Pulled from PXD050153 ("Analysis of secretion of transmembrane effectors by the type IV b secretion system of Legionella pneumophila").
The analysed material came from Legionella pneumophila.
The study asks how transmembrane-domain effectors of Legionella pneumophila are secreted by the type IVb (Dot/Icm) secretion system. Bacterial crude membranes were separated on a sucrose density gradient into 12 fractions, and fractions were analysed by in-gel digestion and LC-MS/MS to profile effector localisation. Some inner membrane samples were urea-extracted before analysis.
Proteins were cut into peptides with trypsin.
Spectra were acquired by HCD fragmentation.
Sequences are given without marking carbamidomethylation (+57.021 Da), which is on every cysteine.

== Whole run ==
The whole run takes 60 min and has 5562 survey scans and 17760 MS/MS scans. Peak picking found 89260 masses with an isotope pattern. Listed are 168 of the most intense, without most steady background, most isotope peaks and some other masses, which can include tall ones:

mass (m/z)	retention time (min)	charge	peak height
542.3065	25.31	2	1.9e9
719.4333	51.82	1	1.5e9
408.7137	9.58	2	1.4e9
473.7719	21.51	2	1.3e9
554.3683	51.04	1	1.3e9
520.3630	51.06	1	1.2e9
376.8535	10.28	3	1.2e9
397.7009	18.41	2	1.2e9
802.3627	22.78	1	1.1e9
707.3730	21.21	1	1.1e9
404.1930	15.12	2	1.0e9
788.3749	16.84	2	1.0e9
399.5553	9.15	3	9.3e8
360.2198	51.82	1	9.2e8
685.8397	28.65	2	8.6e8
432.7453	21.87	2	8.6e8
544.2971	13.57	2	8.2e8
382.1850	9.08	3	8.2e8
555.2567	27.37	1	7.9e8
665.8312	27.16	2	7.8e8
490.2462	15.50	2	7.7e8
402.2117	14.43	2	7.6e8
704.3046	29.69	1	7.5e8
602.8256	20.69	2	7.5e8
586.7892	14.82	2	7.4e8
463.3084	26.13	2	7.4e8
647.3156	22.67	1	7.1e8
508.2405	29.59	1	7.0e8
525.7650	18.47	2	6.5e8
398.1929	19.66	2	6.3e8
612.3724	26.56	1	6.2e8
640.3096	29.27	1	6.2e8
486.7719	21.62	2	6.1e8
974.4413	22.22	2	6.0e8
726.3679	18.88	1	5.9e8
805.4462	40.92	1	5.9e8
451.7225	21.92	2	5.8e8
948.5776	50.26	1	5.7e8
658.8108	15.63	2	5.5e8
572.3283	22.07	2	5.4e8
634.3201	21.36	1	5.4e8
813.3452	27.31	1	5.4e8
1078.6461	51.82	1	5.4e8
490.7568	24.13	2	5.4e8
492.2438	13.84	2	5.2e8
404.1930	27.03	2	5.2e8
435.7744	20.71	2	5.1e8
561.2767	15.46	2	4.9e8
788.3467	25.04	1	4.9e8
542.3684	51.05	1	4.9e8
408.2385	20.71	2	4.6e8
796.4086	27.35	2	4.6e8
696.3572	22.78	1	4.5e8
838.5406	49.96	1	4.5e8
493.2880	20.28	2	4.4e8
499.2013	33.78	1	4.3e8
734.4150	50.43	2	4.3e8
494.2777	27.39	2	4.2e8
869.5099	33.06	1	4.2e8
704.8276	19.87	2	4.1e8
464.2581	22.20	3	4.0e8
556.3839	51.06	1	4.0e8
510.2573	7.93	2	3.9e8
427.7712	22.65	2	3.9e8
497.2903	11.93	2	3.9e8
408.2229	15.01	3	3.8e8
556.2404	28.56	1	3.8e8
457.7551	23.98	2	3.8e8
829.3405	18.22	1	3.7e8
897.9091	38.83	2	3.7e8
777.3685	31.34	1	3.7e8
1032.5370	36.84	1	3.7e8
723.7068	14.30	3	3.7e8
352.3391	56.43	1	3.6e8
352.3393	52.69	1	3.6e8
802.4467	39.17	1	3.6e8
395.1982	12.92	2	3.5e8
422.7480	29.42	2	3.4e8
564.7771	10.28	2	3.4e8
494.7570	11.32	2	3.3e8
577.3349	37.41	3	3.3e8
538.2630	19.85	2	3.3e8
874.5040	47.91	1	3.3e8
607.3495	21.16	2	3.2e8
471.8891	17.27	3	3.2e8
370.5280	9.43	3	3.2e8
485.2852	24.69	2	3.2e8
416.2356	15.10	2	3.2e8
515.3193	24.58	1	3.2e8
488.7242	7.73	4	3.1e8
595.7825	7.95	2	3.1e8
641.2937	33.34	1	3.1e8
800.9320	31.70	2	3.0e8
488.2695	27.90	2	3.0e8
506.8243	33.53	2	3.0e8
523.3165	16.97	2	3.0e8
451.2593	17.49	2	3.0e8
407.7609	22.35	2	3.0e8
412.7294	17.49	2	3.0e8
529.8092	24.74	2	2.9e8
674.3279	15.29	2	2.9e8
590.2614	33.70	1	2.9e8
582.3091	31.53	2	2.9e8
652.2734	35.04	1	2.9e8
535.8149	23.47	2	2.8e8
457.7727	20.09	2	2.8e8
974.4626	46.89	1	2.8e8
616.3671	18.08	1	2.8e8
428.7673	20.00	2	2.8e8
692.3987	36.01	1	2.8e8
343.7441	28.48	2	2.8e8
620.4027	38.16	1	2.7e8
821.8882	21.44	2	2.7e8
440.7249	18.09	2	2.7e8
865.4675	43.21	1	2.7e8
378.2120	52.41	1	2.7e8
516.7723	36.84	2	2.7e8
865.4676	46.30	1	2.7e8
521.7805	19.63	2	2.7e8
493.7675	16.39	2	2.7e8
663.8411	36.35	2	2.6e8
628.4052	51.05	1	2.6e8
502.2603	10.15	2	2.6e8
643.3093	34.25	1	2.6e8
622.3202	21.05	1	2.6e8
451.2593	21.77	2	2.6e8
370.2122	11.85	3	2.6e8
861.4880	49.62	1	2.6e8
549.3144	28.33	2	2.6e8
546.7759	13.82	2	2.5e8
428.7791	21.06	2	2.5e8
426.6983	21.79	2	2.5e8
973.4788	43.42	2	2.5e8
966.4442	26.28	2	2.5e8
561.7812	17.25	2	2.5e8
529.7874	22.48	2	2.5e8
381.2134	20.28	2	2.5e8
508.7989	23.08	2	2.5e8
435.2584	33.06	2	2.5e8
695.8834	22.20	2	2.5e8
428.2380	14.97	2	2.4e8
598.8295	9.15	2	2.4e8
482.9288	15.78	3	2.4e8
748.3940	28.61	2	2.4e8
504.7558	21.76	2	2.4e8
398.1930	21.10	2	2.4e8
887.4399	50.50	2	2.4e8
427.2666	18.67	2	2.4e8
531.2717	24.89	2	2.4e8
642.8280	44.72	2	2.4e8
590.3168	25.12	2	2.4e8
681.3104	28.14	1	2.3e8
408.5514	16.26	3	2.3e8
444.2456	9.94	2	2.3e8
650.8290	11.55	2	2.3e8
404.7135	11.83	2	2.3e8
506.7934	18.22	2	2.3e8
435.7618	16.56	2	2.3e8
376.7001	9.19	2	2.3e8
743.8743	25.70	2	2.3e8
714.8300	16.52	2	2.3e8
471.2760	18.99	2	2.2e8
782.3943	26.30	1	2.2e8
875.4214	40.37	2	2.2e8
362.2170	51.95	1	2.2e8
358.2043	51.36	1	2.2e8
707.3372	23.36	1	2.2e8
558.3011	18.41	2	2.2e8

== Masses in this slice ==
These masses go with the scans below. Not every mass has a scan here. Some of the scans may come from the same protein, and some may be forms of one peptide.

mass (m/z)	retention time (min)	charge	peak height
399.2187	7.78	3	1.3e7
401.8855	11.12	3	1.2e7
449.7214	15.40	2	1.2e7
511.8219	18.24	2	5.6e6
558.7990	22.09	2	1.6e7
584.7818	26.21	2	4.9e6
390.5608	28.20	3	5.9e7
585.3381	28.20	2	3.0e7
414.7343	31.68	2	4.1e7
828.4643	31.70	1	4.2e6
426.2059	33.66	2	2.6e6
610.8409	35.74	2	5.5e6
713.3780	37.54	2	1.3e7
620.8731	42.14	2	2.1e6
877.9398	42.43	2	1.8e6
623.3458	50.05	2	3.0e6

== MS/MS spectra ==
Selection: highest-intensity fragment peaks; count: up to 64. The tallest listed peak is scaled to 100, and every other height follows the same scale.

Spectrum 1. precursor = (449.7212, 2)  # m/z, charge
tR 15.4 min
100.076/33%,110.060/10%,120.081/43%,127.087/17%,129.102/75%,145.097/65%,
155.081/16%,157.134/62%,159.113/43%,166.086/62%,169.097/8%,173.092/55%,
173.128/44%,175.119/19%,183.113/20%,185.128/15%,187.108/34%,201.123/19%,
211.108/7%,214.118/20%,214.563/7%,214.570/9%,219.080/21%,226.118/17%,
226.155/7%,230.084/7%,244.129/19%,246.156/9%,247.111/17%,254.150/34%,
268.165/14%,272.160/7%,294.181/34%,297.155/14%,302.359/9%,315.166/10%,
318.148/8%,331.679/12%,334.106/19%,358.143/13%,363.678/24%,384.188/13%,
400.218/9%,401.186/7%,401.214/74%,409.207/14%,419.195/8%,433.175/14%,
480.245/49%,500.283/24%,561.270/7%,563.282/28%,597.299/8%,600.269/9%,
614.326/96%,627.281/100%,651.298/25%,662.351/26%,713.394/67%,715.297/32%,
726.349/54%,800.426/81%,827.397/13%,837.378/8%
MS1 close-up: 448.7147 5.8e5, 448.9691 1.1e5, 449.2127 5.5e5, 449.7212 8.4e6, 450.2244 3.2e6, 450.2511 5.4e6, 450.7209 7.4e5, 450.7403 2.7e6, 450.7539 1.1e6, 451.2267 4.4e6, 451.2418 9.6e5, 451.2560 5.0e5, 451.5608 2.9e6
Peak labels:
- 166.086: y1
- 294.181: y2
- 409.207: y3
- 480.245: y4
- 627.281: y5
- 726.349: y6
- 363.678: y6++
- 827.397: y7
- 173.092: b2
- 272.160: b3
- 419.195: b4
- 563.282: y5-CH4SO
- 662.351: y6-CH4SO
- 331.679: y6-CH4SO++
- 155.081: b2-H2O
- 254.150: b3-H2O
- 401.186: b4-H2O
- 145.097: a2
- 315.166: int ADK
- 318.148: int VM(ox)A
- 334.106: int M(ox)AD
- 433.175: int VM(ox)AD
- 120.081: imm F
Candidates, best first: {"ATVM(ox)ADKF": "99%"}

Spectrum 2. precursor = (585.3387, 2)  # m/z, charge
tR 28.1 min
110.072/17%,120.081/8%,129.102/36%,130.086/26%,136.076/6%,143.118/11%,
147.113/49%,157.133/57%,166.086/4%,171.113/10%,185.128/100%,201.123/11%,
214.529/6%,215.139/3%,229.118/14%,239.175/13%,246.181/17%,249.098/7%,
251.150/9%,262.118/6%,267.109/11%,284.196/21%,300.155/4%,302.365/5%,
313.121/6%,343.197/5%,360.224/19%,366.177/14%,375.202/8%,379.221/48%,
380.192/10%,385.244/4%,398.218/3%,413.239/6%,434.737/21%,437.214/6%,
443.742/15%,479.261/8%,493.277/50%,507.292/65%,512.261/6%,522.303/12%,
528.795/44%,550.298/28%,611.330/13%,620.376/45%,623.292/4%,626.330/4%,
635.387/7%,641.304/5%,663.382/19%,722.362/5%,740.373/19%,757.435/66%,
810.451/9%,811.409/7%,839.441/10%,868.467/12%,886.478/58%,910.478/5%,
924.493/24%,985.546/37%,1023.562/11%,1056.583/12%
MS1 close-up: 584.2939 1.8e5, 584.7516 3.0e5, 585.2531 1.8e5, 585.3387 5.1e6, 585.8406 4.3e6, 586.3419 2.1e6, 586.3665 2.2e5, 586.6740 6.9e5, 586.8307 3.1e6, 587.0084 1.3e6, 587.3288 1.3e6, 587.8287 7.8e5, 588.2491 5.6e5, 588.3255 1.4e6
Peak labels:
- 147.113: y1
- 246.181: y2
- 360.224: y3
- 507.292: y4
- 620.376: y5
- 757.435: y6
- 379.221: y6++
- 886.478: y7
- 443.742: y7++
- 985.546: y8
- 493.277: y8++
- 1056.583: y9
- 528.795: y9++
- 185.128: b2
- 284.196: b3
- 413.239: b4
- 550.298: b5
- 663.382: b6
- 810.451: b7
- 924.493: b8
- 1023.562: b9
- 129.102: y1-H2O
- 130.086: y1-NH3
- 343.197: y3-NH3
- 868.467: y7-H2O
- 434.737: y7-H2O++
- 157.133: a2
- 385.244: a4
- 522.303: a5
- 635.387: a6
- 143.118: int AV-CO
- 171.113: int AV
- 201.123: int VE-CO
- 229.118: int VE
- 249.098: int EH-H2O
- 251.150: int HI
- 262.118: int FN
- 267.109: int EH
- 300.155: int AVE
- 366.177: int VEH
- 375.202: int IFN
- 380.192: int EHI
- 398.218: int HIF
- 437.214: int AVEH
- 479.261: int VEHI
- 512.261: int HIFN
- 110.072: imm H
- 120.081: imm F
Candidates, best first: {"LAVEHIFNVK": "99%"}

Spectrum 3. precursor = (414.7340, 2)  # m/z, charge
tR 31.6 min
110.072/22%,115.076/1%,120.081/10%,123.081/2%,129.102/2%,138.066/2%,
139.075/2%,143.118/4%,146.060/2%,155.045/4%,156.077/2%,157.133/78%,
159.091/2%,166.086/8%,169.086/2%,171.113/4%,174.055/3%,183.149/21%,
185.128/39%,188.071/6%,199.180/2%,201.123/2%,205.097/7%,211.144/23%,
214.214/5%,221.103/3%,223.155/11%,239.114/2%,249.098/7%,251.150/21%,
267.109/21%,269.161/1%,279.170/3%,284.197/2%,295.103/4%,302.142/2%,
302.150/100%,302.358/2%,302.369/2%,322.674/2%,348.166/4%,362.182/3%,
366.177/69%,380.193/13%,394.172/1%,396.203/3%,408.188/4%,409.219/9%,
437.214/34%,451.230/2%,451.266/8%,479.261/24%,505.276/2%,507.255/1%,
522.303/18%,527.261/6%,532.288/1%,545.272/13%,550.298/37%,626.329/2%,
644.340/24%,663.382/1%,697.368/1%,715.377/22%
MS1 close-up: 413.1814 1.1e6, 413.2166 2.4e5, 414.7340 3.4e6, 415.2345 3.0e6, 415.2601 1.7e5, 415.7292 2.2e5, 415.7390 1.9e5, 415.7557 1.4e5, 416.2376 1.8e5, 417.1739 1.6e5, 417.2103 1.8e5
Against scan 2, this peptide measures about 341.21 Da lighter. Recurring here: scan 2's b2, b3, b5 and b6. Shifted by that mass, divided by the ion's charge: scan 2's y4 to 166.086 (y1 here), y5 to 279.170 (y2 here), y7 to 545.272 (y4 here), y8 to 644.340 (y5 here), y8++ to 322.674 (y5++ here).
Peak labels:
- 166.086: y1
- 279.170: y2
- 545.272: y4
- 644.340: y5
- 322.674: y5++
- 715.377: y6
- 185.128: b2
- 284.197: b3
- 550.298: b5
- 663.382: b6
- 527.261: y4-H2O
- 626.329: y5-H2O
- 697.368: y6-H2O
- 532.288: b5-H2O
- 157.133: a2
- 522.303: a5
- 348.166: int VEH-H2O
- 362.182: int EHI-H2O
- 366.177: int VEH
- 380.193: int EHI
- 437.214: int AVEH
- 479.261: int VEHI
- 110.072: imm H
- 120.081: imm F
Candidates, best first: {"LAVEHIF": "95%"}

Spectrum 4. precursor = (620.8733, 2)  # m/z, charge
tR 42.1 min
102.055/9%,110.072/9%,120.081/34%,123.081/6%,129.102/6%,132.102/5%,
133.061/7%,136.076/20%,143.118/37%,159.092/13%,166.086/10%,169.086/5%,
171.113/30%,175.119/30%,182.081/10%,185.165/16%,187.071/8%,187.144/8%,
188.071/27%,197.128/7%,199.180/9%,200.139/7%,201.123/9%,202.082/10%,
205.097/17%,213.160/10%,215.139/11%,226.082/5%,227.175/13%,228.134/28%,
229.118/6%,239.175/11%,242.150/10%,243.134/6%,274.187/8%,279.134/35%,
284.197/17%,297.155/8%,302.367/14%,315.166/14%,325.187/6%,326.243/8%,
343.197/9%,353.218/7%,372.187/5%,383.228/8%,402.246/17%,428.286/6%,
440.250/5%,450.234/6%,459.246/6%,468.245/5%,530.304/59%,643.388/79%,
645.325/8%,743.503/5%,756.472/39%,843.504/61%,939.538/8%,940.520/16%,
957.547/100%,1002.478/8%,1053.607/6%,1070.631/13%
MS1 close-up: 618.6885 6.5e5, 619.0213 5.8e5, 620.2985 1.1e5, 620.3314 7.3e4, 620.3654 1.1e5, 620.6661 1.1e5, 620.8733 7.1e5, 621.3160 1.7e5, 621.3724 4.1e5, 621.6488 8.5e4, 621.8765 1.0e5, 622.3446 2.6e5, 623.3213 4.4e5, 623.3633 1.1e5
Peak labels:
- 175.119: y1
- 274.187: y2
- 402.246: y3
- 530.304: y4
- 643.388: y5
- 756.472: y6
- 843.504: y7
- 957.547: y8
- 1070.631: y9
- 171.113: b2
- 284.197: b3
- 939.538: y8-H2O
- 940.520: y8-NH3
- 1053.607: y9-NH3
- 468.245: b5-NH3
- 143.118: a2
- 199.180: int LI-CO
- 200.139: int IN-CO
- 201.123: int SL
- 202.082: int NS
- 227.175: int LI
- 228.134: int IN
- 242.150: int IQ
- 297.155: int INS-H2O
- 315.166: int INS
Candidates, best first: {"GLINSLIQQVR": "99%"}

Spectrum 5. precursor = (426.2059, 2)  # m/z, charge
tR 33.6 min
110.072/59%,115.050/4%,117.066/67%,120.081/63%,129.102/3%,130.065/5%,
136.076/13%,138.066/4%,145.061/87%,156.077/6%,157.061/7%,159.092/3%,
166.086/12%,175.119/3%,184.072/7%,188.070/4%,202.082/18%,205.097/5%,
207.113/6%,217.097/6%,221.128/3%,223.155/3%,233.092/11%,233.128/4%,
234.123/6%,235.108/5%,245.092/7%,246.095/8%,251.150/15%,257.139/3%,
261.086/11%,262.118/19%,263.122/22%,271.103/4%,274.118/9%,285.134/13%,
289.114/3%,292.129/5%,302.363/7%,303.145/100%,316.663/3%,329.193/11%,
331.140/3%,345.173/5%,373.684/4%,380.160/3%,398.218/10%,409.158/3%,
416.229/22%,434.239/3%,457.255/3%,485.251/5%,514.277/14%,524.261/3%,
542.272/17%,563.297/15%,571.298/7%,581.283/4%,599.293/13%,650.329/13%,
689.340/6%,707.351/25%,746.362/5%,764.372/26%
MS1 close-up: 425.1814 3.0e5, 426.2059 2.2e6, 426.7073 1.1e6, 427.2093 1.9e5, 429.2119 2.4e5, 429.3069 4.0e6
Peak labels:
- 166.086: y1
- 303.145: y2
- 416.229: y3
- 563.297: y4
- 650.329: y5
- 707.351: y6
- 764.372: y7
- 145.061: b2
- 202.082: b3
- 289.114: b4
- 285.134: y2-H2O
- 398.218: y3-H2O
- 316.663: y5-H2O++
- 689.340: y6-H2O
- 345.173: y6-H2O++
- 746.362: y7-H2O
- 373.684: y7-H2O++
- 184.072: b3-H2O
- 271.103: b4-H2O
- 117.066: a2
- 115.050: int GG
- 207.113: int SF-CO
- 217.097: int SF-H2O
- 223.155: int LH-CO
- 235.108: int SF
- 251.150: int LH
- 274.118: int GSF-H2O
- 292.129: int GSF
- 485.251: int SFLH
- 110.072: imm H
- 120.081: imm F
Candidates, best first: {"SGGSFLHF": "99%"}

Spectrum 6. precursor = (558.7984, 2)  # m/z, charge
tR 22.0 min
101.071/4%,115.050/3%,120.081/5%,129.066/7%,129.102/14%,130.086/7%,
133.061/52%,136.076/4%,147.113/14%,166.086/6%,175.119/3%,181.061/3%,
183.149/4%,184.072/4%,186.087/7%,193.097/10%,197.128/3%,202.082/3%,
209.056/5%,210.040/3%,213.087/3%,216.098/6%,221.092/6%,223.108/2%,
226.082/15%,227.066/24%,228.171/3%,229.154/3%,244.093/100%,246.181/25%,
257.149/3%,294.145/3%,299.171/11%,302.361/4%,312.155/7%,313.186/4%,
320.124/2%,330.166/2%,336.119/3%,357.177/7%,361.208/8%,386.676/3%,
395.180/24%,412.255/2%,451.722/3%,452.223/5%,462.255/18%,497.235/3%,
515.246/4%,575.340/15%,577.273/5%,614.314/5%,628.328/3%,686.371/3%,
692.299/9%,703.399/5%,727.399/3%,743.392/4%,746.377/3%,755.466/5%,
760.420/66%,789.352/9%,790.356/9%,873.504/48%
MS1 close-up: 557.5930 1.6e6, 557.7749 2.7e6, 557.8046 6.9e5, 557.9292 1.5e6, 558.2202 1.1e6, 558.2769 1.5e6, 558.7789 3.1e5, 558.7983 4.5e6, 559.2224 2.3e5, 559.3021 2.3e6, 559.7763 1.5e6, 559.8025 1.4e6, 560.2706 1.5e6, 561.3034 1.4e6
Peak labels:
- 147.113: y1
- 246.181: y2
- 361.208: y3
- 462.255: y4
- 575.340: y5
- 703.399: y6
- 760.420: y7
- 873.504: y8
- 244.093: b2
- 357.177: b3
- 129.102: y1-H2O
- 130.086: y1-NH3
- 228.171: y2-H2O
- 229.154: y2-NH3
- 686.371: y6-NH3
- 743.392: y7-NH3
- 226.082: b2-H2O
- 227.066: b2-NH3
- 216.098: a2
- 186.087: int GQ
- 299.171: int QLG
- 312.155: int ITD-H2O
- 330.166: int ITD
- 412.255: int LGQI
- 101.071: imm Q
Candidates, best first: {"DQLGQITDVK": "99%"}

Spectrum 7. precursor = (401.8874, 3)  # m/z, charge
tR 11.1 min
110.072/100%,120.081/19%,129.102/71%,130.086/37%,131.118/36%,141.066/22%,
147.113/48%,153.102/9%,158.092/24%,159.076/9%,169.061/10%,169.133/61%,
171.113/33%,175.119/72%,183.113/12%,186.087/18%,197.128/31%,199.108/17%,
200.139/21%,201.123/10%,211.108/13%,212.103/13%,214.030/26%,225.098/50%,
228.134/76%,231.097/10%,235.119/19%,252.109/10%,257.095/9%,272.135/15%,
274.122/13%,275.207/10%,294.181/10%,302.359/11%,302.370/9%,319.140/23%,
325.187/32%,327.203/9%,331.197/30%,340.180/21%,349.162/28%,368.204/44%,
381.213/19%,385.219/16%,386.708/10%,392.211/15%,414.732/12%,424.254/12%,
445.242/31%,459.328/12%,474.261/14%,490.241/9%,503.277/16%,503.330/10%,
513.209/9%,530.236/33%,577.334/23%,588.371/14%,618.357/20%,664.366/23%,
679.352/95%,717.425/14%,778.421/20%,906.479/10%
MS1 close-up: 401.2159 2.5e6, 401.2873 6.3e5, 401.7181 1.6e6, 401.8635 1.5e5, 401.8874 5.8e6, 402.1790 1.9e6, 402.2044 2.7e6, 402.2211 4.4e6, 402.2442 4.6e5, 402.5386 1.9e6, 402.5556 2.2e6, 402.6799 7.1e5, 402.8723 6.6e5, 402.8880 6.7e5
Peak labels:
- 147.113: y1
- 331.197: y3
- 445.242: y4
- 679.352: y6
- 340.180: y6++
- 778.421: y7
- 906.479: y8
- 503.277: y9++
- 368.204: y10+++
- 199.108: b2
- 129.102: y1-H2O
- 130.086: y1-NH3
- 171.113: a2
- 325.187: int PVQ
- 327.203: int VQV
- 349.162: int PHN
- 424.254: int PVQV
- 110.072: imm H
Candidates, best first: {"TPVQVPHNPSK": "99%"}

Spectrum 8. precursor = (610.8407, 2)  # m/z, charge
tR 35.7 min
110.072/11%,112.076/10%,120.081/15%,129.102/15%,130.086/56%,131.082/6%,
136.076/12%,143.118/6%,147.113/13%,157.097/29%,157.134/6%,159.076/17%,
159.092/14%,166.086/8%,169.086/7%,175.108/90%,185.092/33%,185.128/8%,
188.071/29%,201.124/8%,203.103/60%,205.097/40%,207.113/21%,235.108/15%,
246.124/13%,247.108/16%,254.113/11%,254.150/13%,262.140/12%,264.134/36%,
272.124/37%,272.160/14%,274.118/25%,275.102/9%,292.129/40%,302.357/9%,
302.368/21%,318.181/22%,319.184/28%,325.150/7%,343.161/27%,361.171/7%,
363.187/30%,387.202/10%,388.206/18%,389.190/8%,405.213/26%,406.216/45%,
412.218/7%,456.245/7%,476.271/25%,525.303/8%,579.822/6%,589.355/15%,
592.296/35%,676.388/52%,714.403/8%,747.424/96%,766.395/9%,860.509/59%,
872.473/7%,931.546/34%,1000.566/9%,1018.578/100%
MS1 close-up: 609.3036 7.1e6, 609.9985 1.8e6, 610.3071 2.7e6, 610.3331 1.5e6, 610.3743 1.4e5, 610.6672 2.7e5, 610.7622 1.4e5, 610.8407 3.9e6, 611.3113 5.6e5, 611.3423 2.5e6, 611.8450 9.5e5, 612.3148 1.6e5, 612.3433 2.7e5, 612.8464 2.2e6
Peak labels:
- 147.113: y1
- 262.140: y2
- 363.187: y3
- 476.271: y4
- 589.355: y5
- 676.388: y6
- 747.424: y7
- 860.509: y8
- 931.546: y9
- 1018.578: y10
- 203.103: b2
- 361.171: b4
- 129.102: y1-H2O
- 130.086: y1-NH3
- 1000.566: y10-H2O
- 185.092: b2-H2O
- 272.124: b3-H2O
- 343.161: b4-H2O
- 456.245: b5-H2O
- 175.108: a2
- 131.082: int SA-CO
- 157.134: int AL-CO
- 159.076: int SA
- 185.128: int AL
- 201.124: int SL
- 254.150: int SAL-H2O
- 272.160: int SAL
Candidates, best first: {"TTSALASLLTDK": "99%"}

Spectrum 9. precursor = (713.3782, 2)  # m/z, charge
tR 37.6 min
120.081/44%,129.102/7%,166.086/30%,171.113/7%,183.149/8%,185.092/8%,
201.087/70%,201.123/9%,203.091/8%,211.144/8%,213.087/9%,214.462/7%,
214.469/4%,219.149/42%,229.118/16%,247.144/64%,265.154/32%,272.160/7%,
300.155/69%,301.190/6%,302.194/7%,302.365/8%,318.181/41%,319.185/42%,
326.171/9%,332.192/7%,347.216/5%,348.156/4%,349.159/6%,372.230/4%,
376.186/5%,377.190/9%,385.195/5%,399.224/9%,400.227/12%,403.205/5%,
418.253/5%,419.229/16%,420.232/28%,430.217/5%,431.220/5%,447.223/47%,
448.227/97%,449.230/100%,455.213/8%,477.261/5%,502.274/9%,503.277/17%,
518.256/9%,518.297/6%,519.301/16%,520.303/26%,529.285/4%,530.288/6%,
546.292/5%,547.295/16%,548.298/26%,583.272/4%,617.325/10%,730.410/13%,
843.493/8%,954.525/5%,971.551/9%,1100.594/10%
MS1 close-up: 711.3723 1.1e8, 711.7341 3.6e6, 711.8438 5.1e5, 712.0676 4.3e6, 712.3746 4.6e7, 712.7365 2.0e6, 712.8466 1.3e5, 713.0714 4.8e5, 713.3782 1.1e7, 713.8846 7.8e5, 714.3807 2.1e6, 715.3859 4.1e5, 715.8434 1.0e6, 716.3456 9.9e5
Peak labels:
- 332.192: y3
- 447.223: y4
- 518.256: y5
- 617.325: y6
- 730.410: y7
- 843.493: y8
- 971.551: y9
- 1100.594: y10
- 213.087: b2
- 326.171: b3
- 455.213: b4
- 583.272: b5
- 129.102: y1-H2O
- 954.525: y9-NH3
- 185.092: a2
Candidates, best first: {"DPLEQLIVADGQK": "90%"}

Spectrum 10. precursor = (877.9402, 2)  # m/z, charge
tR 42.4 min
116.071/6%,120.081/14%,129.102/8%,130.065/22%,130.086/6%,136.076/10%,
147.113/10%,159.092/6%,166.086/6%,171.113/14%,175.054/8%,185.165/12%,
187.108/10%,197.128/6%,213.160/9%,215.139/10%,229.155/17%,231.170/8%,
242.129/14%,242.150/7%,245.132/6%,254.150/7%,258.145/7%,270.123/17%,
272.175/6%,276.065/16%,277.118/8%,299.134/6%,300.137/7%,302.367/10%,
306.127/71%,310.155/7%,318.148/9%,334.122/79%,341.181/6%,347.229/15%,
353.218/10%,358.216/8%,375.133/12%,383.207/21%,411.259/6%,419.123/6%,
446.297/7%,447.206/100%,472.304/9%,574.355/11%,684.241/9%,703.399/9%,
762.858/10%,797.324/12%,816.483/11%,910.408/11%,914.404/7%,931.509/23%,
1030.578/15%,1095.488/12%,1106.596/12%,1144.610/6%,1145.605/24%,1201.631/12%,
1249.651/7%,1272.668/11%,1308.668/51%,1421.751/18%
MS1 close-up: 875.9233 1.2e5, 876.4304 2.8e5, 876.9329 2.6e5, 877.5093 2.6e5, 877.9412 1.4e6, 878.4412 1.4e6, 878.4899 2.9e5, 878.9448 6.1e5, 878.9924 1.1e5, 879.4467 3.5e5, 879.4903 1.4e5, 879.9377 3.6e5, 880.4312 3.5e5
Peak labels:
- 147.113: y1
- 347.229: y3
- 446.297: y4
- 574.355: y5
- 703.399: y6
- 816.483: y7
- 931.509: y8
- 1030.578: y9
- 1145.605: y10
- 1308.668: y11
- 1421.751: y12
- 334.122: b2
- 447.206: b3
- 129.102: y1-H2O
- 130.086: y1-NH3
- 229.155: y2-NH3
- 270.123: b2-CH4SO
- 383.207: b3-CH4SO
- 306.127: a2
- 136.076: imm Y
- 159.092: imm W
Candidates, best first: {"M(ox)WIYDVDLEQVTVK": "98%"}

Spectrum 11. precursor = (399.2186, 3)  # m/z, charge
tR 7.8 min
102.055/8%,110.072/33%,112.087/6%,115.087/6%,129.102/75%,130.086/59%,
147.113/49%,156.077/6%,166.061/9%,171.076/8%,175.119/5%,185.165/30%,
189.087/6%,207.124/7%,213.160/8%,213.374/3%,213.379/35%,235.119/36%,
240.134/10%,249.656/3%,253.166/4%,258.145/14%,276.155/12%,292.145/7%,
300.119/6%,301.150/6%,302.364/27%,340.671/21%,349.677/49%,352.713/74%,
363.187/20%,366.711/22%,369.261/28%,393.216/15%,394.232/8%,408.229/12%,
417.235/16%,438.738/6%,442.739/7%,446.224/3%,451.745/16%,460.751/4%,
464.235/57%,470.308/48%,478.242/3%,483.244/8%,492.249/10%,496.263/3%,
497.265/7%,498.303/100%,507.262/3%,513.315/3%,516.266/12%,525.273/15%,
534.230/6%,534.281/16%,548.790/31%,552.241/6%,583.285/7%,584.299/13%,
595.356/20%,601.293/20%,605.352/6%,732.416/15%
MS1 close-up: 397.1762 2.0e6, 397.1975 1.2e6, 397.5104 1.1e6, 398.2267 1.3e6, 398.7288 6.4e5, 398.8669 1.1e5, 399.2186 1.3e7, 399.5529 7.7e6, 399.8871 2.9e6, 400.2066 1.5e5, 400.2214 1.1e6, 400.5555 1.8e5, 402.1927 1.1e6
Peak labels:
- 147.113: y1
- 276.155: y2
- 363.187: y3
- 464.235: y4
- 601.293: y5
- 301.150: y5++
- 349.677: y6++
- 492.249: y8++
- 548.790: y9++
- 213.160: b2
- 369.261: b3
- 498.303: b4
- 249.656: b4++
- 595.356: b5
- 732.416: b6
- 366.711: b6++
- 417.235: b7++
- 460.751: b8++
- 525.273: b9++
- 129.102: y1-H2O
- 130.086: y1-NH3
- 258.145: y2-H2O
- 446.224: y4-H2O
- 583.285: y5-H2O
- 292.145: y5-H2O++
- 340.671: y6-H2O++
- 483.244: y8-H2O++
- 408.229: b7-H2O++
- 451.745: b8-H2O++
- 516.266: b9-H2O++
- 185.165: a2
- 470.308: a4
- 393.216: p-H2O+++
- 171.076: int TS-H2O
- 189.087: int TS
- 207.124: int PH-CO
- 235.119: int PH
- 552.241: int PHTSE
- 102.055: imm E
- 110.072: imm H
- 112.087: imm R-NH3
Candidates, best first: {"VLREPHTSEK": "99%"}

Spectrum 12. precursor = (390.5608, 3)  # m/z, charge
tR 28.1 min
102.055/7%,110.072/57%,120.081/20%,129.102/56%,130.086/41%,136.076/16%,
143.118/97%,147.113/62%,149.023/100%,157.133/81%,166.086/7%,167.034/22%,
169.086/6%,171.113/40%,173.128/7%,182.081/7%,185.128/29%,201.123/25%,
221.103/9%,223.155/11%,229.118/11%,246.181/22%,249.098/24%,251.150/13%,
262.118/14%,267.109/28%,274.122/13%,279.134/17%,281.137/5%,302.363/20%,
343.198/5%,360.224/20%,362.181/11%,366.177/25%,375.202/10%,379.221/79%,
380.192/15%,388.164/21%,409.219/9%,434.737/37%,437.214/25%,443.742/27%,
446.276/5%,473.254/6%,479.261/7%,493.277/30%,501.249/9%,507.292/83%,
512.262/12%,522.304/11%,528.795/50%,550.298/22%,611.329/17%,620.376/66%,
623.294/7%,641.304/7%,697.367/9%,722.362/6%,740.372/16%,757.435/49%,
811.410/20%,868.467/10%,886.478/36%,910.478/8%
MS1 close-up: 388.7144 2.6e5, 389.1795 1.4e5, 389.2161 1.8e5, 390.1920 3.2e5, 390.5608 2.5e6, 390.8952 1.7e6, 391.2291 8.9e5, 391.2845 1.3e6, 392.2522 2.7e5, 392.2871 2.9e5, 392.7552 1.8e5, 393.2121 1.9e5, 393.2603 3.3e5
The same neutral mass as scan 2, at another charge and at about the same time. The peaks in common include scan 2's y4, y5, y6, y6++, y7, y7++, y8++ and y9++.
Peak labels:
- 147.113: y1
- 246.181: y2
- 360.224: y3
- 507.292: y4
- 620.376: y5
- 757.435: y6
- 379.221: y6++
- 886.478: y7
- 443.742: y7++
- 493.277: y8++
- 528.795: y9++
- 185.128: b2
- 550.298: b5
- 129.102: y1-H2O
- 130.086: y1-NH3
- 343.198: y3-NH3
- 868.467: y7-H2O
- 434.737: y7-H2O++
- 157.133: a2
- 522.304: a5
- 143.118: int AV-CO
- 171.113: int AV
- 201.123: int VE-CO
- 223.155: int HI-CO
- 229.118: int VE
- 249.098: int EH-H2O
- 251.150: int HI
- 262.118: int FN
- 267.109: int EH
- 362.181: int EHI-H2O
- 366.177: int VEH
- 375.202: int IFN
- 380.192: int EHI
- 437.214: int AVEH
- 479.261: int VEHI
- 512.262: int HIFN
- 102.055: imm E
- 110.072: imm H
- 120.081: imm F
Candidates, best first: {"LAVEHIFNVK": "99%"}

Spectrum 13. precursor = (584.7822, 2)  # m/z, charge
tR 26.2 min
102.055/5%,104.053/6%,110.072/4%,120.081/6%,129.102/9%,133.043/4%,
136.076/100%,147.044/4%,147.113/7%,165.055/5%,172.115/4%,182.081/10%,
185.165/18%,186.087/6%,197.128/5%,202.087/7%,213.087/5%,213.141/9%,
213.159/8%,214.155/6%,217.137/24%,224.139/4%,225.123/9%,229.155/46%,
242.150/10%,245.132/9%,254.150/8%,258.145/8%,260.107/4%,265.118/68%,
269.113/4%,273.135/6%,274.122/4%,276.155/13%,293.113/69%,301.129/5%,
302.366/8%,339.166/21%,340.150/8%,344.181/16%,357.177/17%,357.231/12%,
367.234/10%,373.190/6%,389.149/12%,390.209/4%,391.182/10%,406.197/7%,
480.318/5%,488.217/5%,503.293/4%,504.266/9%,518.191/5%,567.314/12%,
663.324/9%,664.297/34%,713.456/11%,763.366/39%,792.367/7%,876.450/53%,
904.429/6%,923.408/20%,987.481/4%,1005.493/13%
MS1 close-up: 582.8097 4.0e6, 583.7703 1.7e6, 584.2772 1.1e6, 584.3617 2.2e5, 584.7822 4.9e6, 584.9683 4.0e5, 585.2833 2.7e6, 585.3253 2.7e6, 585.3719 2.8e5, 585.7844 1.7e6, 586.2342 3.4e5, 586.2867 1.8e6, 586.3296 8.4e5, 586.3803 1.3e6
Peak labels:
- 147.113: y1
- 276.155: y2
- 391.182: y3
- 504.266: y4
- 664.297: y5
- 763.366: y6
- 876.450: y7
- 1005.493: y8
- 293.113: b2
- 406.197: b3
- 129.102: y1-H2O
- 258.145: y2-H2O
- 987.481: y8-H2O
- 265.118: a2
- 185.165: int IV-CO
- 213.159: int IV
- 260.107: int VC
- 274.122: int CL
- 373.190: int IVC
- 389.149: int CLD
- 488.217: int VCLD
- 518.191: int CLDE
- 102.055: imm E
- 133.043: imm C(cam)
- 136.076: imm Y
Candidates, best first: {"YEIVCLDEK": "99%"}

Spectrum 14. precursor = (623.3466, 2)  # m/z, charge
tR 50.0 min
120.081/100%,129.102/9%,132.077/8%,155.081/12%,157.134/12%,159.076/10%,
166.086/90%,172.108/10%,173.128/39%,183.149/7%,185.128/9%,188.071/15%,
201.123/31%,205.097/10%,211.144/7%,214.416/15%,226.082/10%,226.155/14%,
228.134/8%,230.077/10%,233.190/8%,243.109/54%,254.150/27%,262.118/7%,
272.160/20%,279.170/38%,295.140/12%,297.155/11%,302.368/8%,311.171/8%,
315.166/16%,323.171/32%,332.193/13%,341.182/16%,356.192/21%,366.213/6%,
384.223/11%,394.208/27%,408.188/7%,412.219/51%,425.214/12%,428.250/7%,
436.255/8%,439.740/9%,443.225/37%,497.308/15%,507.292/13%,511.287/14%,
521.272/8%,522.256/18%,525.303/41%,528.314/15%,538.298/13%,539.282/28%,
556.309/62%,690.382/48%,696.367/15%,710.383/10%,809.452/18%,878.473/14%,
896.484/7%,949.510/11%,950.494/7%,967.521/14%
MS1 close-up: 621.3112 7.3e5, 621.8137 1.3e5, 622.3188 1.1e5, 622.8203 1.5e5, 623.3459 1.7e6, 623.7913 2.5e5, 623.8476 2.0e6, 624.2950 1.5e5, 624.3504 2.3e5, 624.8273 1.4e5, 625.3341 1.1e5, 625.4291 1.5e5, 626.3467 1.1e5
Peak labels:
- 166.086: y1
- 279.170: y2
- 690.382: y7
- 201.123: b2
- 315.166: b3
- 443.225: b4
- 556.309: b5
- 710.383: b7
- 809.452: b8
- 896.484: b9
- 967.521: b10
- 297.155: b3-H2O
- 425.214: b4-H2O
- 538.298: b5-H2O
- 539.282: b5-NH3
- 878.473: b9-H2O
- 949.510: b10-H2O
- 950.494: b10-NH3
- 173.128: a2
- 528.314: a5
- 155.081: int PG
- 157.134: int AI-CO
- 159.076: int SA
- 183.149: int LP-CO
- 185.128: int AI
- 211.144: int LP
- 228.134: int LN
- 243.109: int NQ
- 254.150: int PGV
- 272.160: int SAI
- 341.182: int PGVS
- 356.192: int LNQ
- 412.219: int PGVSA
- 525.303: int PGVSAI
- 120.081: imm F
Candidates, best first: {"SLNQLPGVSAIF": "99%"}

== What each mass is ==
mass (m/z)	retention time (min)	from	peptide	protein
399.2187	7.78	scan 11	VLREPHTSEK	rplW
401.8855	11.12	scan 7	TPVQVPHNPSK	N-acetylmuramoyl-L-alanine amidase AmiC (A0AAP3HAV8)
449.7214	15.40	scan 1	ATVM(ox)ADKF	rplW
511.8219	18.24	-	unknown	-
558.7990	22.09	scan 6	DQLGQITDVK	lolA
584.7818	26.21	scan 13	YEIVCLDEK	kup1
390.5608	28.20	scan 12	LAVEHIFNVK	rplW
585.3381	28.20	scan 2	LAVEHIFNVK	rplW
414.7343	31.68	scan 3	LAVEHIF	rplW
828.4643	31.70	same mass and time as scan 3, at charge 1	LAVEHIF	rplW
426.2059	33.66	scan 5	SGGSFLHF	kup1
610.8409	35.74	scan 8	TTSALASLLTDK	Tryptophan/tyrosine permease (A0AAN5TBE2)
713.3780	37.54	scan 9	DPLEQLIVADGQK	lolA
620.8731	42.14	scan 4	GLINSLIQQVR	N-acetylmuramoyl-L-alanine amidase AmiC (A0AAP3HAV8)
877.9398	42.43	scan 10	M(ox)WIYDVDLEQVTVK	lolA
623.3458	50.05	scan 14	SLNQLPGVSAIF	kup1

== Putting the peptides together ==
- Scans 1, 2, 3, 11 and 12: 4 peptides of Large ribosomal subunit protein uL23 (rplW, Q5ZYP1). These scans cover residues 9-26 and 44-53 of its 98 residues.
- Scans 4 and 7: 2 peptides of N-acetylmuramoyl-L-alanine amidase AmiC (O6C86_00245, A0AAP3HAV8). These scans cover residues 77-87 and 172-182 of its 476 residues.
- Scans 5, 13 and 14: 3 peptides of Probable potassium transport system protein Kup 1 (kup1, Q5ZW98). These scans cover residues 463-474, 482-489 and 519-527 of its 624 residues.
- Scans 6, 9 and 10: 3 peptides of Outer-membrane lipoprotein carrier protein (lolA, Q5X4E7). These scans cover residues 71-97 and 165-174 of its 202 residues.